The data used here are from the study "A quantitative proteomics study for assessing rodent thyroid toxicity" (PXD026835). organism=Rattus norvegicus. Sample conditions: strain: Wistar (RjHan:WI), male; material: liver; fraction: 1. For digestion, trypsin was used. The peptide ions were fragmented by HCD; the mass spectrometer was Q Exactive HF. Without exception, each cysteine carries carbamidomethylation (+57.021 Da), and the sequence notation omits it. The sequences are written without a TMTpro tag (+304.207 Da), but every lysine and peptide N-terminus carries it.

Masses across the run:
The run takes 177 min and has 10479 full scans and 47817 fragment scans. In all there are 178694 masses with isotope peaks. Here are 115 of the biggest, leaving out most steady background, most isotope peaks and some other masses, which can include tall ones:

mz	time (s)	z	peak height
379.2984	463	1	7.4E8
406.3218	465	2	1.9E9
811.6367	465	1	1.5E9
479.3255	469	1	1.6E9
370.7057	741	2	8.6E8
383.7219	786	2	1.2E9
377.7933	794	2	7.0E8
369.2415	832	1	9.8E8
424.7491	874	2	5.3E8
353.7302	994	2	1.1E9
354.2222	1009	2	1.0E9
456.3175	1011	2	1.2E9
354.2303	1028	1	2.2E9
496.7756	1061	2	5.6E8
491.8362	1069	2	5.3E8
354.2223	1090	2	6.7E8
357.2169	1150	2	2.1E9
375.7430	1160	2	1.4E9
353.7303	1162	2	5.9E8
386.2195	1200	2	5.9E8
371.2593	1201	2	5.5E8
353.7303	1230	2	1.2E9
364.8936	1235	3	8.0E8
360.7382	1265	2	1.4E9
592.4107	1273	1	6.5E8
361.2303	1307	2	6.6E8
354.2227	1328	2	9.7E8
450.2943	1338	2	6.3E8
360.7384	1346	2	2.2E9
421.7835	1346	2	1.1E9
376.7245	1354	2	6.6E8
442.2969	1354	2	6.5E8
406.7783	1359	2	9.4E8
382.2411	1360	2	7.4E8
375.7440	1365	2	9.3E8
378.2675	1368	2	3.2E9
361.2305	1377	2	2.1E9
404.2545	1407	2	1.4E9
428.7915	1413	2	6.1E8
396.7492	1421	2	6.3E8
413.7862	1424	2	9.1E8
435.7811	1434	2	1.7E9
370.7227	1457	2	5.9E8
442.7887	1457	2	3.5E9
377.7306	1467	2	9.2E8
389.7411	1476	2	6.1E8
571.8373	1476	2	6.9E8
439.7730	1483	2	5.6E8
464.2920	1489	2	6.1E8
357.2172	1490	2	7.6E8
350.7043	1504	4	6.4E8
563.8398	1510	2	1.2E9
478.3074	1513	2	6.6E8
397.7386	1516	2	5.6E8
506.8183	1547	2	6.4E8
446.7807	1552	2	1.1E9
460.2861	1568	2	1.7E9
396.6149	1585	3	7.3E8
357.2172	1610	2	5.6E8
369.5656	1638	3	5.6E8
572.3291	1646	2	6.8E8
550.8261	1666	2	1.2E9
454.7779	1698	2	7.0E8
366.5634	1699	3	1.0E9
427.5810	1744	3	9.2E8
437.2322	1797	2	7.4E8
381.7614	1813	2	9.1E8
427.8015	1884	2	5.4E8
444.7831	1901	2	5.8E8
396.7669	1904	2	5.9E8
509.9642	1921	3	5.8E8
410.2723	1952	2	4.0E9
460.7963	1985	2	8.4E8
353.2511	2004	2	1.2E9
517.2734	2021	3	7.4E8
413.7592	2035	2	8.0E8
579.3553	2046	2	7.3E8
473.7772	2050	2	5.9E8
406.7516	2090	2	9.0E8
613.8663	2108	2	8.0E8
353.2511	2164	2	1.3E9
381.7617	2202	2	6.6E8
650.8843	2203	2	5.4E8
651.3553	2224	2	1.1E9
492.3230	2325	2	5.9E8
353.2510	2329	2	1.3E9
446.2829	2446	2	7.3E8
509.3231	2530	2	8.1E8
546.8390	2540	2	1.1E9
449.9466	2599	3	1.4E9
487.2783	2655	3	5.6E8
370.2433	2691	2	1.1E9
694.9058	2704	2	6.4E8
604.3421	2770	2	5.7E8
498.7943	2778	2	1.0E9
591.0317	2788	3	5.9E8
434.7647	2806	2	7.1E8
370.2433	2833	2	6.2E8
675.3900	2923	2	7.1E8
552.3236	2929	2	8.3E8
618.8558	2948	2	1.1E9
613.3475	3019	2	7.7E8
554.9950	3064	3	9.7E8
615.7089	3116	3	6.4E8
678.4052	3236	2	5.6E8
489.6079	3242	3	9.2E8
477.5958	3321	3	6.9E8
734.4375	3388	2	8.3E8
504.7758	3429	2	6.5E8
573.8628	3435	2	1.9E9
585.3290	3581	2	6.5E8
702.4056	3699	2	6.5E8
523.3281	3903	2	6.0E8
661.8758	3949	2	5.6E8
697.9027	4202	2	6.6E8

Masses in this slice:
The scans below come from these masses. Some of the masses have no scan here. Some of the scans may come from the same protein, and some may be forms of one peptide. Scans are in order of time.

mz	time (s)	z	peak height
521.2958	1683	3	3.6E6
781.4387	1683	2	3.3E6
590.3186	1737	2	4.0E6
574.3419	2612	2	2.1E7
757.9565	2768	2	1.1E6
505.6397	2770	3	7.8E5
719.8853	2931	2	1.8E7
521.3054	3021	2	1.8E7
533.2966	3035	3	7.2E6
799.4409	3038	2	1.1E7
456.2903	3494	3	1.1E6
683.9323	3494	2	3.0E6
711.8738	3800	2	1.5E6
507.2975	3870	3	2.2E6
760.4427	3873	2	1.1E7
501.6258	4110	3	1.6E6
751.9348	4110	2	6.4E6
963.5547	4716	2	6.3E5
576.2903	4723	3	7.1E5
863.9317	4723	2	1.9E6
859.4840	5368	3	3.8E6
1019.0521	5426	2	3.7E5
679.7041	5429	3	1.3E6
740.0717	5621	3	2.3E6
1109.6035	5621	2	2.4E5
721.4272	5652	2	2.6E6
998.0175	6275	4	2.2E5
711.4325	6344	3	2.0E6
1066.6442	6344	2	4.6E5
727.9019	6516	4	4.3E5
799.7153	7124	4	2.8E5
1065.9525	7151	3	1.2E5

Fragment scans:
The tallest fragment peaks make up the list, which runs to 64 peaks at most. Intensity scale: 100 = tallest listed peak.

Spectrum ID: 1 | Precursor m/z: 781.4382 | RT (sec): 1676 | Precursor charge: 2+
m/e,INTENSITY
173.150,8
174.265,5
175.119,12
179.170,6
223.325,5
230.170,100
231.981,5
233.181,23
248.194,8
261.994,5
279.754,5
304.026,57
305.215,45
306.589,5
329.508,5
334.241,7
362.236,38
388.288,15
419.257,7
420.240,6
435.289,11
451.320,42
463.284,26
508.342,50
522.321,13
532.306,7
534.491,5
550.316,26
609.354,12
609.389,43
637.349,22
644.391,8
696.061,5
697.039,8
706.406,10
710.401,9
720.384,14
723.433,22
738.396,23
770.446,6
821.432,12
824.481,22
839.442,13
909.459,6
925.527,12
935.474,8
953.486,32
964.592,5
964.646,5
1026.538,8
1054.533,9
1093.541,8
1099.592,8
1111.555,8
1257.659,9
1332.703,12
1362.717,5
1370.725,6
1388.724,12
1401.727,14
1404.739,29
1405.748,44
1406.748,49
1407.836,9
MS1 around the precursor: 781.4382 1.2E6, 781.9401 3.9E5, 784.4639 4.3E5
Candidate: GTSSTTNTGK (99%)
From: Plasminogen (Plg, Q01177)
Identified fragments: y2 (508.342); tag ion (305.215); y3 (609.389); y1 (451.320); b1 (362.236); b7 (953.486); b2 (463.284); b3 (550.316); b5 (738.396); b4 (637.349); y4 (723.433); y5 (824.481); b5-H2O (720.384); b6 (839.442); a3 (522.321); y6 (925.527); a4 (609.354); b6-H2O (821.432); a2 (435.289); y4-NH3 (706.406); a5 (710.401); b8 (1054.533); b9 (1111.555); a8 (1026.538); b9-H2O (1093.541); b7-H2O (935.474); y8 (1099.592); b3-H2O (532.306); a1 (334.241)

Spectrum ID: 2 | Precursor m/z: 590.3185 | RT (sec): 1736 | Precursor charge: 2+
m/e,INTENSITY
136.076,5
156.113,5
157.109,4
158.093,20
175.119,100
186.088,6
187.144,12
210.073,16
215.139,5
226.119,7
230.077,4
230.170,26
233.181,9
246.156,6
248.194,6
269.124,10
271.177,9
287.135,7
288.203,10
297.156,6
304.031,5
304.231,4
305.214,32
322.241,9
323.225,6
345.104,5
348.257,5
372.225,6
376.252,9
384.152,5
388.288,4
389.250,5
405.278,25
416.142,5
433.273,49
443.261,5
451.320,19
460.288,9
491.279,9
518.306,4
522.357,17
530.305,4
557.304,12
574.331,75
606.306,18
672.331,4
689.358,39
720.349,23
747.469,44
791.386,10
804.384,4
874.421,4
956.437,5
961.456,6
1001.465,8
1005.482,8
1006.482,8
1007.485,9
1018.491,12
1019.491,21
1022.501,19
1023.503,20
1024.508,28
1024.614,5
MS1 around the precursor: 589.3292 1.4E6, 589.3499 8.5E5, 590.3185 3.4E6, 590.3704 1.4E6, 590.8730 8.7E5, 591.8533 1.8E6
Candidate: ADDNATIR (99%)
From: Eukaryotic translation initiation factor 3 subunit G (Eif3g, Q5RK09)
Identified fragments: y1 (175.119); y5 (574.331); y6 (689.358); tag ion (305.214); b4 (720.349); y1-NH3 (158.093); b3 (606.306); y5-NH3 (557.304); internal-TI-CO (187.144); b5 (791.386); internal-NAT-H2O (269.124); y2 (288.203); b1 (376.252); y4 (460.288); b2 (491.279); y2-NH3 (271.177); internal-NAT (287.135); internal-NA (186.088); y3-NH3 (372.225); y3 (389.250); internal-TI (215.139); internal-DDN (345.104); y4-NH3 (443.261); internal-DDNA (416.142); a1 (348.257); y1-H2O (157.109); internal-DN (230.077); b6-H2O (874.421); y6-NH3 (672.331); y7 (804.384)

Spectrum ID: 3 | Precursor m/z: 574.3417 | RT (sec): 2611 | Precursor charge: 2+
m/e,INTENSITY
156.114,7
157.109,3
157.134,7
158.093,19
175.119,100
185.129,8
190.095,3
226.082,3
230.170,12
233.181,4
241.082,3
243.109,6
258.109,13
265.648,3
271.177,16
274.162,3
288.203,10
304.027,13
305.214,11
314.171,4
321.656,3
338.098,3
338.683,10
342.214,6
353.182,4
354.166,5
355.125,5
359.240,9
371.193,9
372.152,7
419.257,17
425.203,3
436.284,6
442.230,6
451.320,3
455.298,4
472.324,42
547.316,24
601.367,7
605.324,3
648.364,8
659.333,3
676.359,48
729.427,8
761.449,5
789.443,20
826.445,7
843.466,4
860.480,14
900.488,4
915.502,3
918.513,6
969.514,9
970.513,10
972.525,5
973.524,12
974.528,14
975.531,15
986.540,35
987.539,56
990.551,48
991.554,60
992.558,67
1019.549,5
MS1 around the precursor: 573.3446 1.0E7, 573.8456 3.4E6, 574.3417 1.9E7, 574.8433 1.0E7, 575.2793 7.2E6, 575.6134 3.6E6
Candidate: NQELALR (99%)
From: Glycerate kinase (Glyctk, Q0VGK3)
Identified fragments: y1 (175.119); b3 (676.359); y4 (472.324); b2 (547.316); b4 (789.443); y1-NH3 (158.093); b1 (419.257); y2-NH3 (271.177); b5 (860.480); internal-QE (258.109); tag ion (305.214); y2 (288.203); y3 (359.240); internal-QEL (371.193); a3 (648.364); y6 (729.427); internal-LA (185.129); y5 (601.367); internal-LA-CO (157.134); y3-NH3 (342.214); internal-QELA (442.230); a4 (761.449); internal-ELA (314.171); y4-NH3 (455.298); internal-QEL-H2O (353.182); b3-NH3 (659.333); y1-H2O (157.109)

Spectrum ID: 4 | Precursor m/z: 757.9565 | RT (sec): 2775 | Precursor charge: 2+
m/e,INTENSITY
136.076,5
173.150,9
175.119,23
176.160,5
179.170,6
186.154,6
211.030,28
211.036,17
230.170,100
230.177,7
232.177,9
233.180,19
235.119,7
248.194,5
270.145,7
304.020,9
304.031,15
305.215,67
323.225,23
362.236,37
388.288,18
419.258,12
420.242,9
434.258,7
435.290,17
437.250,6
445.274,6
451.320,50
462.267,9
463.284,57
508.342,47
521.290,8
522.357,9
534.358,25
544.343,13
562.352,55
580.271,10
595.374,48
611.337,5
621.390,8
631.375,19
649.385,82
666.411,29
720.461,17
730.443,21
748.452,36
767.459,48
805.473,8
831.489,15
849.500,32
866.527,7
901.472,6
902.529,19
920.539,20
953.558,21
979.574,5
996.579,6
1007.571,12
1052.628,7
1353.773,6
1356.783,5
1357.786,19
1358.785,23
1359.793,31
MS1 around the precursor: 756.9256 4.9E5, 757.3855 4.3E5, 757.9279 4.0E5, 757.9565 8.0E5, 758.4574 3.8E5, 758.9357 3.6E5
Candidate: GTVSVTASGK (99%)
From: Plasminogen (Plg, Q01177)
Identified fragments: b4 (649.385); tag ion (305.215); b2 (463.284); b3 (562.352); y1 (451.320); y5 (767.459); y3 (595.374); y2 (508.342); b1 (362.236); b5 (748.452); b6 (849.500); y4 (666.411); a3 (534.358); b5-H2O (730.443); y7 (953.558); b7 (920.539); b4-H2O (631.375); b7-H2O (902.529); a5 (720.461); a2 (435.290); b6-H2O (831.489); b3-H2O (544.343); b8 (1007.571); a4 (621.390); y8 (1052.628); y6 (866.527); b2-H2O (445.274); a8 (979.574)

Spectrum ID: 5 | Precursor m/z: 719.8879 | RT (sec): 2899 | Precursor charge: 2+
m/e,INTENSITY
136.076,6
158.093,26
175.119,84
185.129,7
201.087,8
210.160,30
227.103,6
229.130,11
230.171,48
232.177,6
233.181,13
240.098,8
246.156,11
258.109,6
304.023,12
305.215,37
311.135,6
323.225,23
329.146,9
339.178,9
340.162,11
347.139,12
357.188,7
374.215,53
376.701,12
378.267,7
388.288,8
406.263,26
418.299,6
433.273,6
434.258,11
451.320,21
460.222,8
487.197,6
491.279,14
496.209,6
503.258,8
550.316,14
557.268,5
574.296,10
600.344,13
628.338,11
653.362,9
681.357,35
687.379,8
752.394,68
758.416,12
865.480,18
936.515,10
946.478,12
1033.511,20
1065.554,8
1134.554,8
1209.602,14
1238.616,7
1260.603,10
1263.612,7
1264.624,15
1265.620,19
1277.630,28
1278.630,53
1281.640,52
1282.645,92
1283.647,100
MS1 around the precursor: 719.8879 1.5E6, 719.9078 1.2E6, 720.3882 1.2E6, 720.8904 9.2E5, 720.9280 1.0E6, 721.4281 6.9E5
Candidate: TSGMALAEQAR (99%)
From: Glycerate kinase (Glyctk, Q0VGK3)
Identified fragments: y1 (175.119); b5 (752.394); y3 (374.215); tag ion (305.215); b4 (681.357); y1-NH3 (158.093); b1 (406.263); y10 (1033.511); b6 (865.480); b3 (550.316); internal-SGMA (347.139); y7 (758.416); y9 (946.478); y2 (246.156); y2-NH3 (229.130); y5 (574.296); b7 (936.515); a4 (653.362); internal-AEQ (329.146); y4 (503.258); y6 (687.379); b8 (1065.554); y3-NH3 (357.188); a1 (378.267); internal-AEQ-H2O (311.135); y5-NH3 (557.268)

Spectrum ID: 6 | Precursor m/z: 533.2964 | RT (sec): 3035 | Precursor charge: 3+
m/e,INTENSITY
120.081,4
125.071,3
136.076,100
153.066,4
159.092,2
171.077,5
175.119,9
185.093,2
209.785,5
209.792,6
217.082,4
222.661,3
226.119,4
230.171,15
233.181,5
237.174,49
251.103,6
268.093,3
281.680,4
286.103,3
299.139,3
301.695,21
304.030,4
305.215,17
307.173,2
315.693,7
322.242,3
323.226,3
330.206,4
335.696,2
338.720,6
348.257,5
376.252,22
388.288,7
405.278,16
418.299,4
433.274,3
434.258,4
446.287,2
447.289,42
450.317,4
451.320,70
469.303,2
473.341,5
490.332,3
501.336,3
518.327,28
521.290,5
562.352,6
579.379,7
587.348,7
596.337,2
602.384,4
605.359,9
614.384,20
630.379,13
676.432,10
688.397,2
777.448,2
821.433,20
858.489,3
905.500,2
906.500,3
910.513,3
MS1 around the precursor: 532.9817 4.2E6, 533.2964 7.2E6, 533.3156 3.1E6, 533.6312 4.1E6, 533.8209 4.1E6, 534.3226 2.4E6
Candidate: AAASTDYYK (99%)
From: Pyruvate dehydrogenase E1 component subunit alpha, somatic form, mitochondrial (Pdha1, P26284)
Identified fragments: immonium Y (136.076); y1 (451.320); b2 (447.289); b3 (518.327); b1 (376.252); y2 (614.384); b6 (821.433); tag ion (305.215); b4 (605.359); b4-H2O (587.348); a1 (348.257); internal-TD (217.082); a3 (490.332); y3 (777.448); b5-H2O (688.397)

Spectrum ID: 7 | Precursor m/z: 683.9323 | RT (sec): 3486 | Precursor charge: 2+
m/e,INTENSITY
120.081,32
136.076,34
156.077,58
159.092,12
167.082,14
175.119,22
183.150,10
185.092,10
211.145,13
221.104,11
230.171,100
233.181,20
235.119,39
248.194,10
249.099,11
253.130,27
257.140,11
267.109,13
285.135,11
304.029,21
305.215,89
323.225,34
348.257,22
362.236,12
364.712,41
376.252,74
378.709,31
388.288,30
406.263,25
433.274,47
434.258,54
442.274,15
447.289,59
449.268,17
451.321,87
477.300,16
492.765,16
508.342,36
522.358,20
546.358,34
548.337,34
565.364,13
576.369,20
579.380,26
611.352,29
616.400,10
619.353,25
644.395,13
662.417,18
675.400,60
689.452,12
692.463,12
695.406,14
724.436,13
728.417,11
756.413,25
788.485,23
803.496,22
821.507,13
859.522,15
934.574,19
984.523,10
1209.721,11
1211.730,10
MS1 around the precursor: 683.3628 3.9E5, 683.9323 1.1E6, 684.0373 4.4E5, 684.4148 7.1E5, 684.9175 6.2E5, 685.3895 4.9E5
Candidate: AAVELAGK (99%)
From: Glycerate kinase (Glyctk, Q0VGK3)
Identified fragments: tag ion (305.215); y1 (451.321); b1 (376.252); b4 (675.400); b2 (447.289); y2 (508.342); b3 (546.358); y3 (579.380); b5 (788.485); a1 (348.257); y5-H2O (803.496); b6 (859.522); y5 (821.507); y4 (692.463)

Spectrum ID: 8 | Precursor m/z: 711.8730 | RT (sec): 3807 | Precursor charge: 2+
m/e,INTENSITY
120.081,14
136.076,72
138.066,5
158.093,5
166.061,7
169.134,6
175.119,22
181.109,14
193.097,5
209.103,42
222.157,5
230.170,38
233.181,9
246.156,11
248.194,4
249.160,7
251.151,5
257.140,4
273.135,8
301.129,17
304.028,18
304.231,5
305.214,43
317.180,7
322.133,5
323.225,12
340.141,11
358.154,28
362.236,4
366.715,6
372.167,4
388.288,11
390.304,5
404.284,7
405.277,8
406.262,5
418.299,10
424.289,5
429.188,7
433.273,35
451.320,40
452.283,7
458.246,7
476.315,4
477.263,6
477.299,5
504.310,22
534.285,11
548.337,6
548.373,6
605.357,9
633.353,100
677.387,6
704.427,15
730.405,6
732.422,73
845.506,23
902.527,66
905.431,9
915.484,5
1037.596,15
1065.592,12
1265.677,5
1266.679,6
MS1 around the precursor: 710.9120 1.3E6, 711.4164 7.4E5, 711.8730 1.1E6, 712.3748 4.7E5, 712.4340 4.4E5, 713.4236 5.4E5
Candidate: QAEVLGYHAM (99%)
From: Glycerate kinase (Glyctk, Q0VGK3)
Identified fragments: b3 (633.353); b4 (732.422); immonium Y (136.076); b6 (902.527); tag ion (305.214); internal-HA (209.103); b1 (433.273); y3 (358.154); b5 (845.506); b2 (504.310); internal-YH (301.129); a4 (704.427); a7 (1037.596); internal-HA-CO (181.109); b7 (1065.592); a3 (605.357); a1 (405.277); internal-YH-CO (273.135); internal-GYHA (429.188); internal-YHA (372.167); a2 (476.315)

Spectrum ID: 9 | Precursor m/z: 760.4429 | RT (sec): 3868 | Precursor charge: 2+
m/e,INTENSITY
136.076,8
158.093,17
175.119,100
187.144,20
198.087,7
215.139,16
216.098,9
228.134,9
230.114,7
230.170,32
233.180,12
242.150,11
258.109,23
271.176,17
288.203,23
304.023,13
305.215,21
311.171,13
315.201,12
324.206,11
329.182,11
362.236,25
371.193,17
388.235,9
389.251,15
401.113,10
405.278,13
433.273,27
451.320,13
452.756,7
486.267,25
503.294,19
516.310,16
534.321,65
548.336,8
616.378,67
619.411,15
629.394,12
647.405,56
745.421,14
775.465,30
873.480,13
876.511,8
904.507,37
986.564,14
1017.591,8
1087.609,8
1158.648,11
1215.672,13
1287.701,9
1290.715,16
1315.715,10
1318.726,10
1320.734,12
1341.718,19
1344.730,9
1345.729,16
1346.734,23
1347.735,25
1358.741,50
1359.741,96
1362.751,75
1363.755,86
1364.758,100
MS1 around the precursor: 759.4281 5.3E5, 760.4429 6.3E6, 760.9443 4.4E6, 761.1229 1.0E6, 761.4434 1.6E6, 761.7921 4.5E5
Candidate: GATIQELNTIR (99%)
From: Glycerate kinase (Glyctk, Q0VGK3)
Identified fragments: y1 (175.119); y5 (616.378); b3 (534.321); b4 (647.405); b6 (904.507); b5 (775.465); b2 (433.273); b1 (362.236); y4-NH3 (486.267); internal-QE (258.109); y2 (288.203); tag ion (305.215); internal-TI-CO (187.144); y4 (503.294); y1-NH3 (158.093); y2-NH3 (271.176); internal-IQE (371.193); internal-TI (215.139); b3-H2O (516.310); y3 (389.251); a4 (619.411); y8 (986.564); y6 (745.421); a2 (405.278); y7 (873.480); internal-LNT-H2O (311.171); b4-H2O (629.394); internal-LNT (329.182); internal-IQ (242.150); y10 (1158.648); internal-LN (228.134); internal-NT (216.098); y9 (1087.609); b7 (1017.591); a6 (876.511); internal-QE-CO (230.114); internal-NT-H2O (198.087)

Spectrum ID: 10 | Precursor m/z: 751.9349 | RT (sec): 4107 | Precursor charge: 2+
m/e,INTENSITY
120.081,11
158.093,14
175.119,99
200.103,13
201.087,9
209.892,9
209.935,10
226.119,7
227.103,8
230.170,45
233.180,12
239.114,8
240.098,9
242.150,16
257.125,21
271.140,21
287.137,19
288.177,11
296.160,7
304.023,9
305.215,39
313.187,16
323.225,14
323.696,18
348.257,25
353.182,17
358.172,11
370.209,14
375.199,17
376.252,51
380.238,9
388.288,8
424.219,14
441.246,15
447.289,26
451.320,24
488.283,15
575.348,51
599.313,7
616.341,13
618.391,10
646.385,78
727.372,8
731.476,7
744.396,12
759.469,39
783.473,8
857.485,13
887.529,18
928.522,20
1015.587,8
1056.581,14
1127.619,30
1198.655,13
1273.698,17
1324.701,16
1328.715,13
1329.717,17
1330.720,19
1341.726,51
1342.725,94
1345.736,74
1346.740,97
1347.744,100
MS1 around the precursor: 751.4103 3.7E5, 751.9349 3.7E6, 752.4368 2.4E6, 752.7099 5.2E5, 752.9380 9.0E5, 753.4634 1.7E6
Candidate: AAQAIQQLAER (99%)
From: Glycerate kinase (Glyctk, Q0VGK3)
Identified fragments: y1 (175.119); b4 (646.385); b1 (376.252); b3 (575.348); tag ion (305.215); b5 (759.469); y10 (1127.619); b2 (447.289); a1 (348.257); internal-AQA (271.140); y8 (928.522); y2-NH3 (287.137); b6 (887.529); y3 (375.199); internal-QAI (313.187); y4 (488.283); internal-QAIQ (441.246); y9 (1056.581); internal-IQQ (370.209); y1-NH3 (158.093); y5 (616.341); y7 (857.485); y6 (744.396); y3-NH3 (358.172); a4 (618.391); b7 (1015.587); y6-NH3 (727.372); a5 (731.476); y5-NH3 (599.313)

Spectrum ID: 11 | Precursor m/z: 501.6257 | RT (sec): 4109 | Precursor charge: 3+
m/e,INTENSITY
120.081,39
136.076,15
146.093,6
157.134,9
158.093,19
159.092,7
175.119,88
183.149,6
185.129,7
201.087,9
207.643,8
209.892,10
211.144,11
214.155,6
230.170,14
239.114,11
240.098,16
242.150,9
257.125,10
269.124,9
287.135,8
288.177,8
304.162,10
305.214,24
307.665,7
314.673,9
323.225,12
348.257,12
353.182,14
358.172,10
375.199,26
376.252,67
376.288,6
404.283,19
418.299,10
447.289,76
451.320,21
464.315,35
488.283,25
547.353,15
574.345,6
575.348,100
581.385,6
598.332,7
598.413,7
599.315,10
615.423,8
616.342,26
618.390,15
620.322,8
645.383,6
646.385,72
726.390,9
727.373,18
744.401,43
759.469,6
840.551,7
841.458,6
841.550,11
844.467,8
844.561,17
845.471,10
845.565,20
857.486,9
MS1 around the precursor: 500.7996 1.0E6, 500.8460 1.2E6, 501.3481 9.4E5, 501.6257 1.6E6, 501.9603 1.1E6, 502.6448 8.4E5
The same neutral mass as scan 10, in a different charge state and at about the same time. The peaks in common include scan 10's b4, b5, y1, y3, y4, y5, y6 and y7.
Candidate: AAQAIQQLAER (99%)
From: Glycerate kinase (Glyctk, Q0VGK3)
Identified fragments: b3 (575.348); y1 (175.119); b2 (447.289); b4 (646.385); b1 (376.252); y6 (744.401); y3 (375.199); y5 (616.342); y4 (488.283); tag ion (305.214); y1-NH3 (158.093); y6-NH3 (727.373); a4 (618.390); a3 (547.353); a1 (348.257); y5-NH3 (599.315); internal-QQ (257.125); y2 (304.162); y3-NH3 (358.172); internal-IQ (242.150); y6-H2O (726.390); internal-AI-CO (157.134); y7 (857.486); internal-AE (201.087); y2-NH3 (287.135); internal-AI (185.129); y5-H2O (598.332); b5 (759.469); internal-IQ-CO (214.155)

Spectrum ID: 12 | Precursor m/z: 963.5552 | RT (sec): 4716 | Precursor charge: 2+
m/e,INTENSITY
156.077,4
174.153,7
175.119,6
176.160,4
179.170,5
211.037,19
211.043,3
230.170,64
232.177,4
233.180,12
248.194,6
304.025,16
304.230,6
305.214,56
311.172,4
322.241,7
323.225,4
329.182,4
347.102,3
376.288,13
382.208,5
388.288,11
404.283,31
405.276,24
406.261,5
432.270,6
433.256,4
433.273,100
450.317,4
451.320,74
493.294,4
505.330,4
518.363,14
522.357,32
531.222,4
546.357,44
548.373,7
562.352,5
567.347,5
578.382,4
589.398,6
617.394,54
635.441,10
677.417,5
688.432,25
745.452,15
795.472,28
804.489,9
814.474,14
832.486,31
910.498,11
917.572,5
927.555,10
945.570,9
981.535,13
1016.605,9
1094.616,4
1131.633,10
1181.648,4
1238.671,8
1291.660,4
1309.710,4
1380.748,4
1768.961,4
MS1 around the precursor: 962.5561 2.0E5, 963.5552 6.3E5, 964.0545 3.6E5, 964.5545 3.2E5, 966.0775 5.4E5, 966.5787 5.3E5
Candidate: QLAAGSIADCLAK (99%)
From: Plasminogen (Plg, Q01177)
Identified fragments: b1 (433.273); y1 (451.320); tag ion (305.214); b3 (617.394); b2 (546.357); y2 (522.357); b6 (832.486); y4 (795.472); b4 (688.432); a1 (405.276); b5 (745.452); a2 (518.363); b6-H2O (814.474); y6 (981.535); y5 (910.498); b9 (1131.633); y3 (635.441); b7-H2O (927.555); b7 (945.570); b8 (1016.605); a6 (804.489); y9 (1238.671); a3 (589.398); a7 (917.572); y10 (1309.710); y11 (1380.748); b10 (1291.660); y7 (1094.616); y2-NH3 (505.330); y8 (1181.648); internal-AGSI (329.182); internal-ADC (347.102)

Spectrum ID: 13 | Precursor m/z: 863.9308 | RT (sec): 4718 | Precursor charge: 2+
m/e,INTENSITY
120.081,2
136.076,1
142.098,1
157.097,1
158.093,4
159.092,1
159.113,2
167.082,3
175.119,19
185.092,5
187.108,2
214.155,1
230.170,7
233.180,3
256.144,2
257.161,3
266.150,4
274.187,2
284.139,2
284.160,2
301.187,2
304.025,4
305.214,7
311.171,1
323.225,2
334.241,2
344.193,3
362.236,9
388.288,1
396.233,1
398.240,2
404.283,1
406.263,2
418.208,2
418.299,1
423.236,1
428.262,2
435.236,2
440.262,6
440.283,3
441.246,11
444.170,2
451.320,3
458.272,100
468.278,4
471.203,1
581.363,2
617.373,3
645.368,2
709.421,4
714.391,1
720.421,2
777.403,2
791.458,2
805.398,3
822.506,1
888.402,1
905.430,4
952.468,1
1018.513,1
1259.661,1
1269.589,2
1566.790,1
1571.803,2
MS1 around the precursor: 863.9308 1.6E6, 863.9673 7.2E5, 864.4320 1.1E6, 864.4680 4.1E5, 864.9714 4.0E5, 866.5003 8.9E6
Candidate: GPWCFTTDPSVR (99%)
From: Plasminogen (Plg, Q01177)
Identified fragments: y4 (458.272); y1 (175.119); y4-NH3 (441.246); b1 (362.236); tag ion (305.214); y4-H2O (440.262); internal-PS (185.092); internal-PSV-H2O (266.150); y8-NH3 (905.430); y1-NH3 (158.093); a3 (617.373); b4 (805.398); y2-NH3 (257.161); internal-PS-H2O (167.082); y3-NH3 (344.193); a4 (777.403); b3 (645.368); internal-PW (284.139); internal-PWC (444.170); internal-PW-CO (256.144); a1 (334.241); b8 (1269.589); immonium F (120.081); y2 (274.187); internal-PSV (284.160); internal-SV (187.108); internal-SV-CO (159.113); internal-PS-CO (157.097); immonium W (159.092); b5 (952.468)

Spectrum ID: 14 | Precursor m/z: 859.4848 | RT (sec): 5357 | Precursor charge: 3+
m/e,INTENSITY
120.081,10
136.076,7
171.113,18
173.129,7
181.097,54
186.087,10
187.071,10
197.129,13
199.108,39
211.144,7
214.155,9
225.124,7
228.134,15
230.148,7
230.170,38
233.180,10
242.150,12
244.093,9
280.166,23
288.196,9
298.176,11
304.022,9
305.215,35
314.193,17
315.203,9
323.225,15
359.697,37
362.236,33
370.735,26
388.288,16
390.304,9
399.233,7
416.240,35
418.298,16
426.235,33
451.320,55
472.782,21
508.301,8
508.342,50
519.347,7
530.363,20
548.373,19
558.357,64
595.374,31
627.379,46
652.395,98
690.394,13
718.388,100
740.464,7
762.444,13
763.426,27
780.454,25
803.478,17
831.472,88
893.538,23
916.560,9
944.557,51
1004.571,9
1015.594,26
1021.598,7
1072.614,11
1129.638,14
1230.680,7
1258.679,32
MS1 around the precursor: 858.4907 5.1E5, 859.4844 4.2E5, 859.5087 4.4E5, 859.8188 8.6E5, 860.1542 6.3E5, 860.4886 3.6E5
Candidate: GPVCLLAGGEPTVQLQGSGK (99%)
From: Glycerate kinase (Glyctk, Q0VGK3)
Identified fragments: b4 (718.388); y4 (652.395); b5 (831.472); b3 (558.357); y1 (451.320); internal-PT-H2O (181.097); b6 (944.557); y2 (508.342); internal-PT (199.108); tag ion (305.215); b1 (362.236); internal-PTVQ (426.235); b10 (1258.679); y3 (595.374); y5-NH3 (763.426); b7 (1015.594); y5 (780.454); y6 (893.538); internal-PTV-H2O (280.166); a3 (530.363); internal-PT-CO (171.113); a5 (803.478); internal-VQ (228.134); b9 (1129.638); internal-PV (197.129); a4 (690.394); y5-H2O (762.444); internal-QL (242.150); b8 (1072.614); internal-PTV (298.176); internal-QG (186.087); internal-GE (187.071); y7-NH3 (1004.571); internal-GGE (244.093); a6 (916.560); internal-QL-CO (214.155); a10 (1230.680); y7 (1021.598)

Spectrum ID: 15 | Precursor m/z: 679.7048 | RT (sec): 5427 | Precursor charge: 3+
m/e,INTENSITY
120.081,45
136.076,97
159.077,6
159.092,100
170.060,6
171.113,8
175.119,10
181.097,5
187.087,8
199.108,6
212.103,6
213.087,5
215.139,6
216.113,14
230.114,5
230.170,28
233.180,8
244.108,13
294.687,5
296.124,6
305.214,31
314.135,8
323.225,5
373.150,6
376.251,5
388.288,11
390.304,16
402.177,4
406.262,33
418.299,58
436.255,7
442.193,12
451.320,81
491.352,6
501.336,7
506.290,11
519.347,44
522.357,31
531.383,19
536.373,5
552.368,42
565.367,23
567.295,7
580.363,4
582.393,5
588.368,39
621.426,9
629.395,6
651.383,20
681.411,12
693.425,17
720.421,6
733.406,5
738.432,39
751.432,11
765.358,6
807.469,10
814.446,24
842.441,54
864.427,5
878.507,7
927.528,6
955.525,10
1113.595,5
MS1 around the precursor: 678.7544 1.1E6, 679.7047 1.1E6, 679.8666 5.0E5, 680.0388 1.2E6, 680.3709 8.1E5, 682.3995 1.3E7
Candidate: TLCYITGWGETK (99%)
From: Plasminogen (Plg, Q01177)
Identified fragments: immonium W (159.092); immonium Y (136.076); y1 (451.320); b4 (842.441); b2 (519.347); y2 (552.368); y4 (738.432); b1 (406.262); tag ion (305.214); a4 (814.446); a3 (651.383); internal-GW-CO (216.113); internal-GW (244.108); y3 (681.411); b5 (955.525); b2-H2O (501.336); internal-IT (215.139); a5 (927.528); y4-H2O (720.421); internal-TG (159.077); a2 (491.352); internal-WGE (373.150); b7 (1113.595); internal-TGWG (402.177)

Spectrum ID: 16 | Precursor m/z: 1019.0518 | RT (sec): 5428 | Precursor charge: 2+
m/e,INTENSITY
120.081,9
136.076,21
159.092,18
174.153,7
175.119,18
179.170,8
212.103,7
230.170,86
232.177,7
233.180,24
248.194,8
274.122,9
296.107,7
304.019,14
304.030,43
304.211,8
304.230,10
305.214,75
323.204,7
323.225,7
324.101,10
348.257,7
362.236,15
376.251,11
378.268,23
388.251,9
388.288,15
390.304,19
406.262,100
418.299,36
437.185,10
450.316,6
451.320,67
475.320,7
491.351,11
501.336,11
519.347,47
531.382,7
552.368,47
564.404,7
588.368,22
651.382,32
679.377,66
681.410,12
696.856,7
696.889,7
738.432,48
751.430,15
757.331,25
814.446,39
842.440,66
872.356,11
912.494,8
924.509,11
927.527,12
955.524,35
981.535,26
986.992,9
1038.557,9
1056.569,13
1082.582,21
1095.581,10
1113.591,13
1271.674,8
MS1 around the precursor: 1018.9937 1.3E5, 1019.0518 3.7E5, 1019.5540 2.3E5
The same neutral mass as scan 15, in a different charge state and at about the same time. The peaks in common include that scan's b2, b4, b5, b7, y1, y2, y3 and y4.
Candidate: TLCYITGWGETK (99%)
From: Plasminogen (Plg, Q01177)
Identified fragments: b1 (406.262); tag ion (305.214); y1 (451.320); b3 (679.377); b4 (842.440); y4 (738.432); b2 (519.347); y2 (552.368); a4 (814.446); b5 (955.524); a3 (651.382); y6 (981.535); a1 (378.268); immonium Y (136.076); y7 (1082.582); immonium W (159.092); b6 (1056.569); b7 (1113.591); a5 (927.527); y3 (681.410); a2 (491.351); b2-H2O (501.336); y5 (924.509); internal-CY (324.101); internal-LCY (437.185); b7-H2O (1095.581); b6-H2O (1038.557); internal-LC (274.122); internal-CY-CO (296.107)

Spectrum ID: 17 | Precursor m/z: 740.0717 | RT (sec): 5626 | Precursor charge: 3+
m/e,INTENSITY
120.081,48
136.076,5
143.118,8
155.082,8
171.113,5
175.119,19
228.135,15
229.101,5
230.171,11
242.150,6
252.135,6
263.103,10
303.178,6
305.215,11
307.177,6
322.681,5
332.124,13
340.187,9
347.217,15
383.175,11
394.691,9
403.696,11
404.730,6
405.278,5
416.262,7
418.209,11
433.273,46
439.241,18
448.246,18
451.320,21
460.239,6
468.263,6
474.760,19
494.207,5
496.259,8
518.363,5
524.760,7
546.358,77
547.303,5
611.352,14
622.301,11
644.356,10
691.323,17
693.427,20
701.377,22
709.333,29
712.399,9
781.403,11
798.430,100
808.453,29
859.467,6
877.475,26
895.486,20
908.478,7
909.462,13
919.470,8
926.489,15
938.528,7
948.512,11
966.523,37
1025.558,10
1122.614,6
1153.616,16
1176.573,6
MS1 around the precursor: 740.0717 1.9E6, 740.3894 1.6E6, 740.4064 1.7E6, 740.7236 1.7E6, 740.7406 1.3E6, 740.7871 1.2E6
Candidate: QLFDSAVGAVQPGPMLQR (99%)
From: Glycerate kinase (Glyctk, Q0VGK3)
Identified fragments: y7 (798.430); b2 (546.358); immonium F (120.081); b1 (433.273); b6 (966.523); b4 (808.453); b5-H2O (877.475); y6 (701.377); b3 (693.427); b5 (895.486); y1 (175.119); y11 (1153.616); internal-VQ (228.135); y8 (926.489); y8-NH3 (909.462); y7-NH3 (781.403); tag ion (305.215); b6-H2O (948.512); internal-PGPM (383.175); internal-FD (263.103); y5 (644.356); y9 (1025.558); internal-PG (155.082); internal-AV-CO (143.118); internal-PGPML (496.259); y3 (416.262); a6 (938.528); internal-PGP (252.135); internal-LQ (242.150); y2 (303.178); b8 (1122.614); a2 (518.363); internal-AV (171.113); y5 2+ (322.681); a1 (405.278); internal-PM (229.101); y4 (547.303)

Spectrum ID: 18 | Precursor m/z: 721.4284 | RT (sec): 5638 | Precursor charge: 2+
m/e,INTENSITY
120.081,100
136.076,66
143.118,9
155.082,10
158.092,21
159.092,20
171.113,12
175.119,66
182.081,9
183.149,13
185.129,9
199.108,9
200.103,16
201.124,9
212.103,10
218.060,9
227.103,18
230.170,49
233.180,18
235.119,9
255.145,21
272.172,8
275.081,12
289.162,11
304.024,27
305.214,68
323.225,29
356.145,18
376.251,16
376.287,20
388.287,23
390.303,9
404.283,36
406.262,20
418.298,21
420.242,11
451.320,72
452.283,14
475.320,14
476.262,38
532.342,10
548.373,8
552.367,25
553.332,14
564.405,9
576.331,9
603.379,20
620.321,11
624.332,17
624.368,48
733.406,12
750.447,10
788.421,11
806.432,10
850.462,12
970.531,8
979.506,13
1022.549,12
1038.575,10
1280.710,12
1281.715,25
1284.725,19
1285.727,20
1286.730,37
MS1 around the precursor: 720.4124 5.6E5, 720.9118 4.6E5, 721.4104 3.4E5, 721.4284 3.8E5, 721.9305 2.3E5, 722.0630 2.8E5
Candidate: VAQFYGLLAR (99%)
From: Glycerate kinase (Glyctk, Q0VGK3)
Identified fragments: immonium F (120.081); tag ion (305.214); y1 (175.119); immonium Y (136.076); b1 (404.283); y1-NH3 (158.092); b3 (603.379); a1 (376.287); b2 (475.320); y7 2+ (420.242); y9 (1038.575); b4 (750.447); b6 (970.531)

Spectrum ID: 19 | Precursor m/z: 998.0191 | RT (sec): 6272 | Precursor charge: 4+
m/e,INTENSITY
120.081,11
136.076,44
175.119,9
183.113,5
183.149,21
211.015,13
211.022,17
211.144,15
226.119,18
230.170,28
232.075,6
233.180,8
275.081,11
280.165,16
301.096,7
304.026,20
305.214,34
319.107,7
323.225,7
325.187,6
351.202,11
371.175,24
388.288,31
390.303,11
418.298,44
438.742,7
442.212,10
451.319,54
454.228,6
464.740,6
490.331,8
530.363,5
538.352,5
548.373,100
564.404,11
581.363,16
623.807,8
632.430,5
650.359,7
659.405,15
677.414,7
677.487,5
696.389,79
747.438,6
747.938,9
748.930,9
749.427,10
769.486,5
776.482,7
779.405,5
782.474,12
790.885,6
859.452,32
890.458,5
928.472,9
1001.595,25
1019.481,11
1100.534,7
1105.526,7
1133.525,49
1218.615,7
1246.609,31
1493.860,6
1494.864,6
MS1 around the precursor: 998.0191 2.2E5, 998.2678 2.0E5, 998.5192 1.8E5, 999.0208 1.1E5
Candidate: LYDYCNIPLCASLSSFECGKPQVEPK via the M+1 peak (90%)
From: Plasminogen (Plg, Q01177)
Identified fragments: y2 (548.373); b3 (696.389); y1 (451.319); b6 (1133.525); immonium Y (136.076); b1 (418.298); tag ion (305.214); b4 (859.452); b7 (1246.609); y6 (1001.595); internal-PLC (371.175); internal-IP-CO (183.149); internal-PQ (226.119); b2 (581.363); y3-H2O (659.405); internal-IP (211.144); immonium F (120.081); a1 (390.303); internal-CN (275.081); b5 (1019.481); internal-PLCA (442.212); internal-GK (490.331); y3 (677.414); internal-CGK (650.359); a6 (1105.526); y4 (776.482); internal-CAS-H2O (301.096); a7 (1218.615); internal-CAS (319.107); internal-PQVE (454.228); internal-CA (232.075); internal-NIP (325.187); internal-ECGK (779.405); y2-H2O (530.363)

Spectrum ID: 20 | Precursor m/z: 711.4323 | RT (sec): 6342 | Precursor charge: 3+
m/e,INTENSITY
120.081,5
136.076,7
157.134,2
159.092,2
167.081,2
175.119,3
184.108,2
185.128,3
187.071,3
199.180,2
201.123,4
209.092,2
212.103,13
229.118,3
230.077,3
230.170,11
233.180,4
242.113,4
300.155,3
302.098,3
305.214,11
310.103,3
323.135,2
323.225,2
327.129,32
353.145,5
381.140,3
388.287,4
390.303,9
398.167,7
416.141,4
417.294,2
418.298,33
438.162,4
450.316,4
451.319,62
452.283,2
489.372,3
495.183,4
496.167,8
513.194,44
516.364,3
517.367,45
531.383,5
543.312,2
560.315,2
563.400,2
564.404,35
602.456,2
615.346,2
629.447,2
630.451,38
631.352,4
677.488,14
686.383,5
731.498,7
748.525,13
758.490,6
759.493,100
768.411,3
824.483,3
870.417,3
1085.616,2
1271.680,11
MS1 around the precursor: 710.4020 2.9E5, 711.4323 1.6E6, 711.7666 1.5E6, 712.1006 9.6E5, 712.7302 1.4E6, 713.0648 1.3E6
Candidate: LVLEPNDADIALLK (99%)
From: Plasminogen (Plg, Q01177)
Identified fragments: b4 (759.493); y1 (451.319); b2 (517.367); internal-PNDAD (513.194); b3 (630.451); y2 (564.404); b1 (418.298); internal-PND (327.129); y3 (677.488); internal-PN (212.103); y4 (748.525); tag ion (305.214); b9 (1271.680); a1 (390.303); y4-NH3 (731.498); internal-PNDA (398.167); internal-DI-CO (201.123); internal-NDAD (416.141); internal-ND (230.077); a2 (489.372); internal-IA (185.128); internal-DA (187.071); internal-ADI (300.155); internal-DAD (302.098); internal-DI (229.118); internal-PN-CO (184.108); internal-IA-CO (157.134); a3 (602.456); b7 (1085.616)

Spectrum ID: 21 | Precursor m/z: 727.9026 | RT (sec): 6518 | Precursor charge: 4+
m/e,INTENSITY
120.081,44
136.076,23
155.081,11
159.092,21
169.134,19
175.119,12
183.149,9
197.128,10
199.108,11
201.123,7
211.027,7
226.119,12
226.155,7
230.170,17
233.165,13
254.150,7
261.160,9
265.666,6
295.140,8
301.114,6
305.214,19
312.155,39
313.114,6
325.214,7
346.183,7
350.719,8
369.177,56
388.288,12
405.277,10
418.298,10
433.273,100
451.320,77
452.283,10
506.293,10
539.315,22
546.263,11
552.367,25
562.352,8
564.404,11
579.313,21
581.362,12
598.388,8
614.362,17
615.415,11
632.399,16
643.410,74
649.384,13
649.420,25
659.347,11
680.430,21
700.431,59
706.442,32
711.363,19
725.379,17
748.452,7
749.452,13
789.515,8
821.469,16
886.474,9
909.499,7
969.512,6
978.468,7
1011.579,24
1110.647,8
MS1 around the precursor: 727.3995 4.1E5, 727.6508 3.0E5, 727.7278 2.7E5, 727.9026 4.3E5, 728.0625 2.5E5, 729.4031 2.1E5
Candidate: QPLGPVDVLFLSGGTDGQDGPTK via the M+2 peak (90%)
From: Glycerate kinase (Glyctk, Q0VGK3)
Identified fragments: b1 (433.273); y1 (451.320); b3 (643.410); b4 (700.431); internal-GPVD (369.177); immonium F (120.081); internal-PVD (312.155); y4 (706.442); y2 (552.367); y3 (649.420); b7 (1011.579); internal-PLGPVD (579.313); tag ion (305.214); internal-PV-CO (169.134); y3-NH3 (632.399); y5 (821.469); internal-LF-CO (233.165); internal-GP (155.081); a3 (615.415); internal-PT (199.108); internal-PV (197.128); a1 (405.277); internal-LF (261.160); b8 (1110.647); internal-GPV (254.150); internal-LS (201.123); y3 2+ (325.214); internal-DGQ (301.114)

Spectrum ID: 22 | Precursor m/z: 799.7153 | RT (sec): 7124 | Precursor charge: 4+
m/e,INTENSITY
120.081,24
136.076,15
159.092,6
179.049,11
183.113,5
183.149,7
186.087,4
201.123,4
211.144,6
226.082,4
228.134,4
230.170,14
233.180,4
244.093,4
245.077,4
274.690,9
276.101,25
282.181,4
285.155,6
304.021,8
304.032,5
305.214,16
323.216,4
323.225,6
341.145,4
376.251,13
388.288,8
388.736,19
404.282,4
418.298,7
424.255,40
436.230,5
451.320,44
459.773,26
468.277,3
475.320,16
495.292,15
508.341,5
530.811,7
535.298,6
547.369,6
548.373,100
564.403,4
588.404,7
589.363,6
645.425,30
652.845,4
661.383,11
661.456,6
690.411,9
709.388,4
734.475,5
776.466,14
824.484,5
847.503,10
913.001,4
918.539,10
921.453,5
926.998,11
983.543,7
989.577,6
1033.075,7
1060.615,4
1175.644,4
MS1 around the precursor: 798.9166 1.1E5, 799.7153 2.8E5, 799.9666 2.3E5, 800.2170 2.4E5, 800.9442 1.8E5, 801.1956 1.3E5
Candidate: AVLGMAAAADELLGQHLVQGVISVPK (99%)
From: Glycerate kinase (Glyctk, Q0VGK3)
Identified fragments: y2 (548.373); y1 (451.320); b4 (645.425); tag ion (305.214); b2 (475.320); b5 (776.466); b1 (376.251); b16 2+ (926.998); b7 (918.539); b6 (847.503); y2 2+ (274.690); b3 (588.404); b17 2+ (983.543); b18 2+ (1033.075); internal-VQG (285.155); b8 (989.577); internal-LGQH (436.230); y4 (734.475); internal-IS-H2O (183.113); internal-GQ (186.087); b9 (1060.615); internal-IS (201.123); internal-VQ (228.134); b10 (1175.644); internal-DE (245.077)

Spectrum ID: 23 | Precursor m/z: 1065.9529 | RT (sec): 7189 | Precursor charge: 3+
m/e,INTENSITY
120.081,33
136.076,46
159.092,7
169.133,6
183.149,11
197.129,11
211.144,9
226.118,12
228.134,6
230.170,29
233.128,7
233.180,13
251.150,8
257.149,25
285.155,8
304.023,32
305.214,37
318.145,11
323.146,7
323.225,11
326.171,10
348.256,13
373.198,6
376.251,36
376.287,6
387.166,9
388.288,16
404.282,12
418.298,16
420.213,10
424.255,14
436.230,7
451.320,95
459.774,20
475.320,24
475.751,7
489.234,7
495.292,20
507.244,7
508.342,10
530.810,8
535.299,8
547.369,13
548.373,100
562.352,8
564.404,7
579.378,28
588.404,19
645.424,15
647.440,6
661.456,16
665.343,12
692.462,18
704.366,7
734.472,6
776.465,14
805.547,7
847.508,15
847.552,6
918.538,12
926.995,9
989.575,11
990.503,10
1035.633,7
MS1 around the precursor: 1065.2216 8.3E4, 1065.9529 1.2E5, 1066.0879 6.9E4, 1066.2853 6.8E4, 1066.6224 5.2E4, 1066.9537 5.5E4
The same neutral mass as scan 22, at another charge. The peaks in common include scan 22's b5, b6, b7, b8, b16 2+, y1, y2 and y4.
Candidate: AVLGMAAAADELLGQHLVQGVISVPK (99%)
From: Glycerate kinase (Glyctk, Q0VGK3)
Identified fragments: y2 (548.373); y1 (451.320); tag ion (305.214); b1 (376.251); b2 (475.320); b3 (588.404); b6 (847.508); b4 (645.424); b5 (776.465); a1 (348.256); b7 (918.538); b8 (989.575); b16 2+ (926.995); internal-VQG (285.155); internal-LGQH (436.230); internal-GQH (323.146); y4 (734.472); y3 (647.440); y5 (847.552)

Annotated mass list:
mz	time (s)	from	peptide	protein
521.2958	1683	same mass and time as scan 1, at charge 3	GTSSTTNTGK	Plg
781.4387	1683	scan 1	GTSSTTNTGK	Plg
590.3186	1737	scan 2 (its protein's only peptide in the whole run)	ADDNATIR	Eif3g (rests on one peptide)
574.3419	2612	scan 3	NQELALR	Glyctk
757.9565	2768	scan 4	GTVSVTASGK	Plg
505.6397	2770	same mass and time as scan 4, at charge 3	GTVSVTASGK	Plg
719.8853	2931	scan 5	TSGMALAEQAR	Glyctk
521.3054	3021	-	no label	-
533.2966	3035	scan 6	AAASTDYYK	Pdha1
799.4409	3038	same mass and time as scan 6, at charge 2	AAASTDYYK	Pdha1
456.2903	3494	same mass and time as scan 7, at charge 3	AAVELAGK	Glyctk
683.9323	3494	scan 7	AAVELAGK	Glyctk
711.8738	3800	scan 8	QAEVLGYHAM	Glyctk
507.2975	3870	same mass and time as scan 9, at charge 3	GATIQELNTIR	Glyctk
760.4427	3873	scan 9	GATIQELNTIR	Glyctk
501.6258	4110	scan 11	AAQAIQQLAER	Glyctk
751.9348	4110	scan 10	AAQAIQQLAER	Glyctk
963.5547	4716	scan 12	QLAAGSIADCLAK	Plg
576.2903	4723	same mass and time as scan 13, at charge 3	GPWCFTTDPSVR	Plg
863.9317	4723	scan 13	GPWCFTTDPSVR	Plg
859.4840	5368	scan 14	GPVCLLAGGEPTVQLQGSGK	Glyctk
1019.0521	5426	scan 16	TLCYITGWGETK	Plg
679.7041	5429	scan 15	TLCYITGWGETK	Plg
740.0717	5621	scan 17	QLFDSAVGAVQPGPMLQR	Glyctk
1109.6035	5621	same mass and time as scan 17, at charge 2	QLFDSAVGAVQPGPMLQR	Glyctk
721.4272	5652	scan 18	VAQFYGLLAR	Glyctk
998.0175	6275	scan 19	LYDYCNIPLCASLSSFECGKPQVEPK via the M+1 peak	Plg
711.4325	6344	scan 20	LVLEPNDADIALLK	Plg
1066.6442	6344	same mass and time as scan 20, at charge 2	LVLEPNDADIALLK	Plg
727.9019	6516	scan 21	QPLGPVDVLFLSGGTDGQDGPTK via the M+2 peak	Glyctk
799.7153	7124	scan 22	AVLGMAAAADELLGQHLVQGVISVPK	Glyctk
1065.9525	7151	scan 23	AVLGMAAAADELLGQHLVQGVISVPK	Glyctk

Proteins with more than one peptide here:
- Scans 1, 4, 12, 13, 15, 16, 19 and 20: 7 peptides of Plasminogen (Plg, Q01177). These scans cover residues 40-52, 285-294, 386-395, 434-445, 551-576, 659-672 and 699-710 of its 812 residues.
- Scans 3, 5, 7, 8, 9, 10, 11, 14, 17, 18, 21, 22 and 23: 11 peptides of Glycerate kinase (Glyctk, Q0VGK3). These scans cover residues 29-57, 89-114, 118-125, 154-164, 206-216, 322-331, 344-353, 400-419, 423-429 and 437-459 of its 523 residues.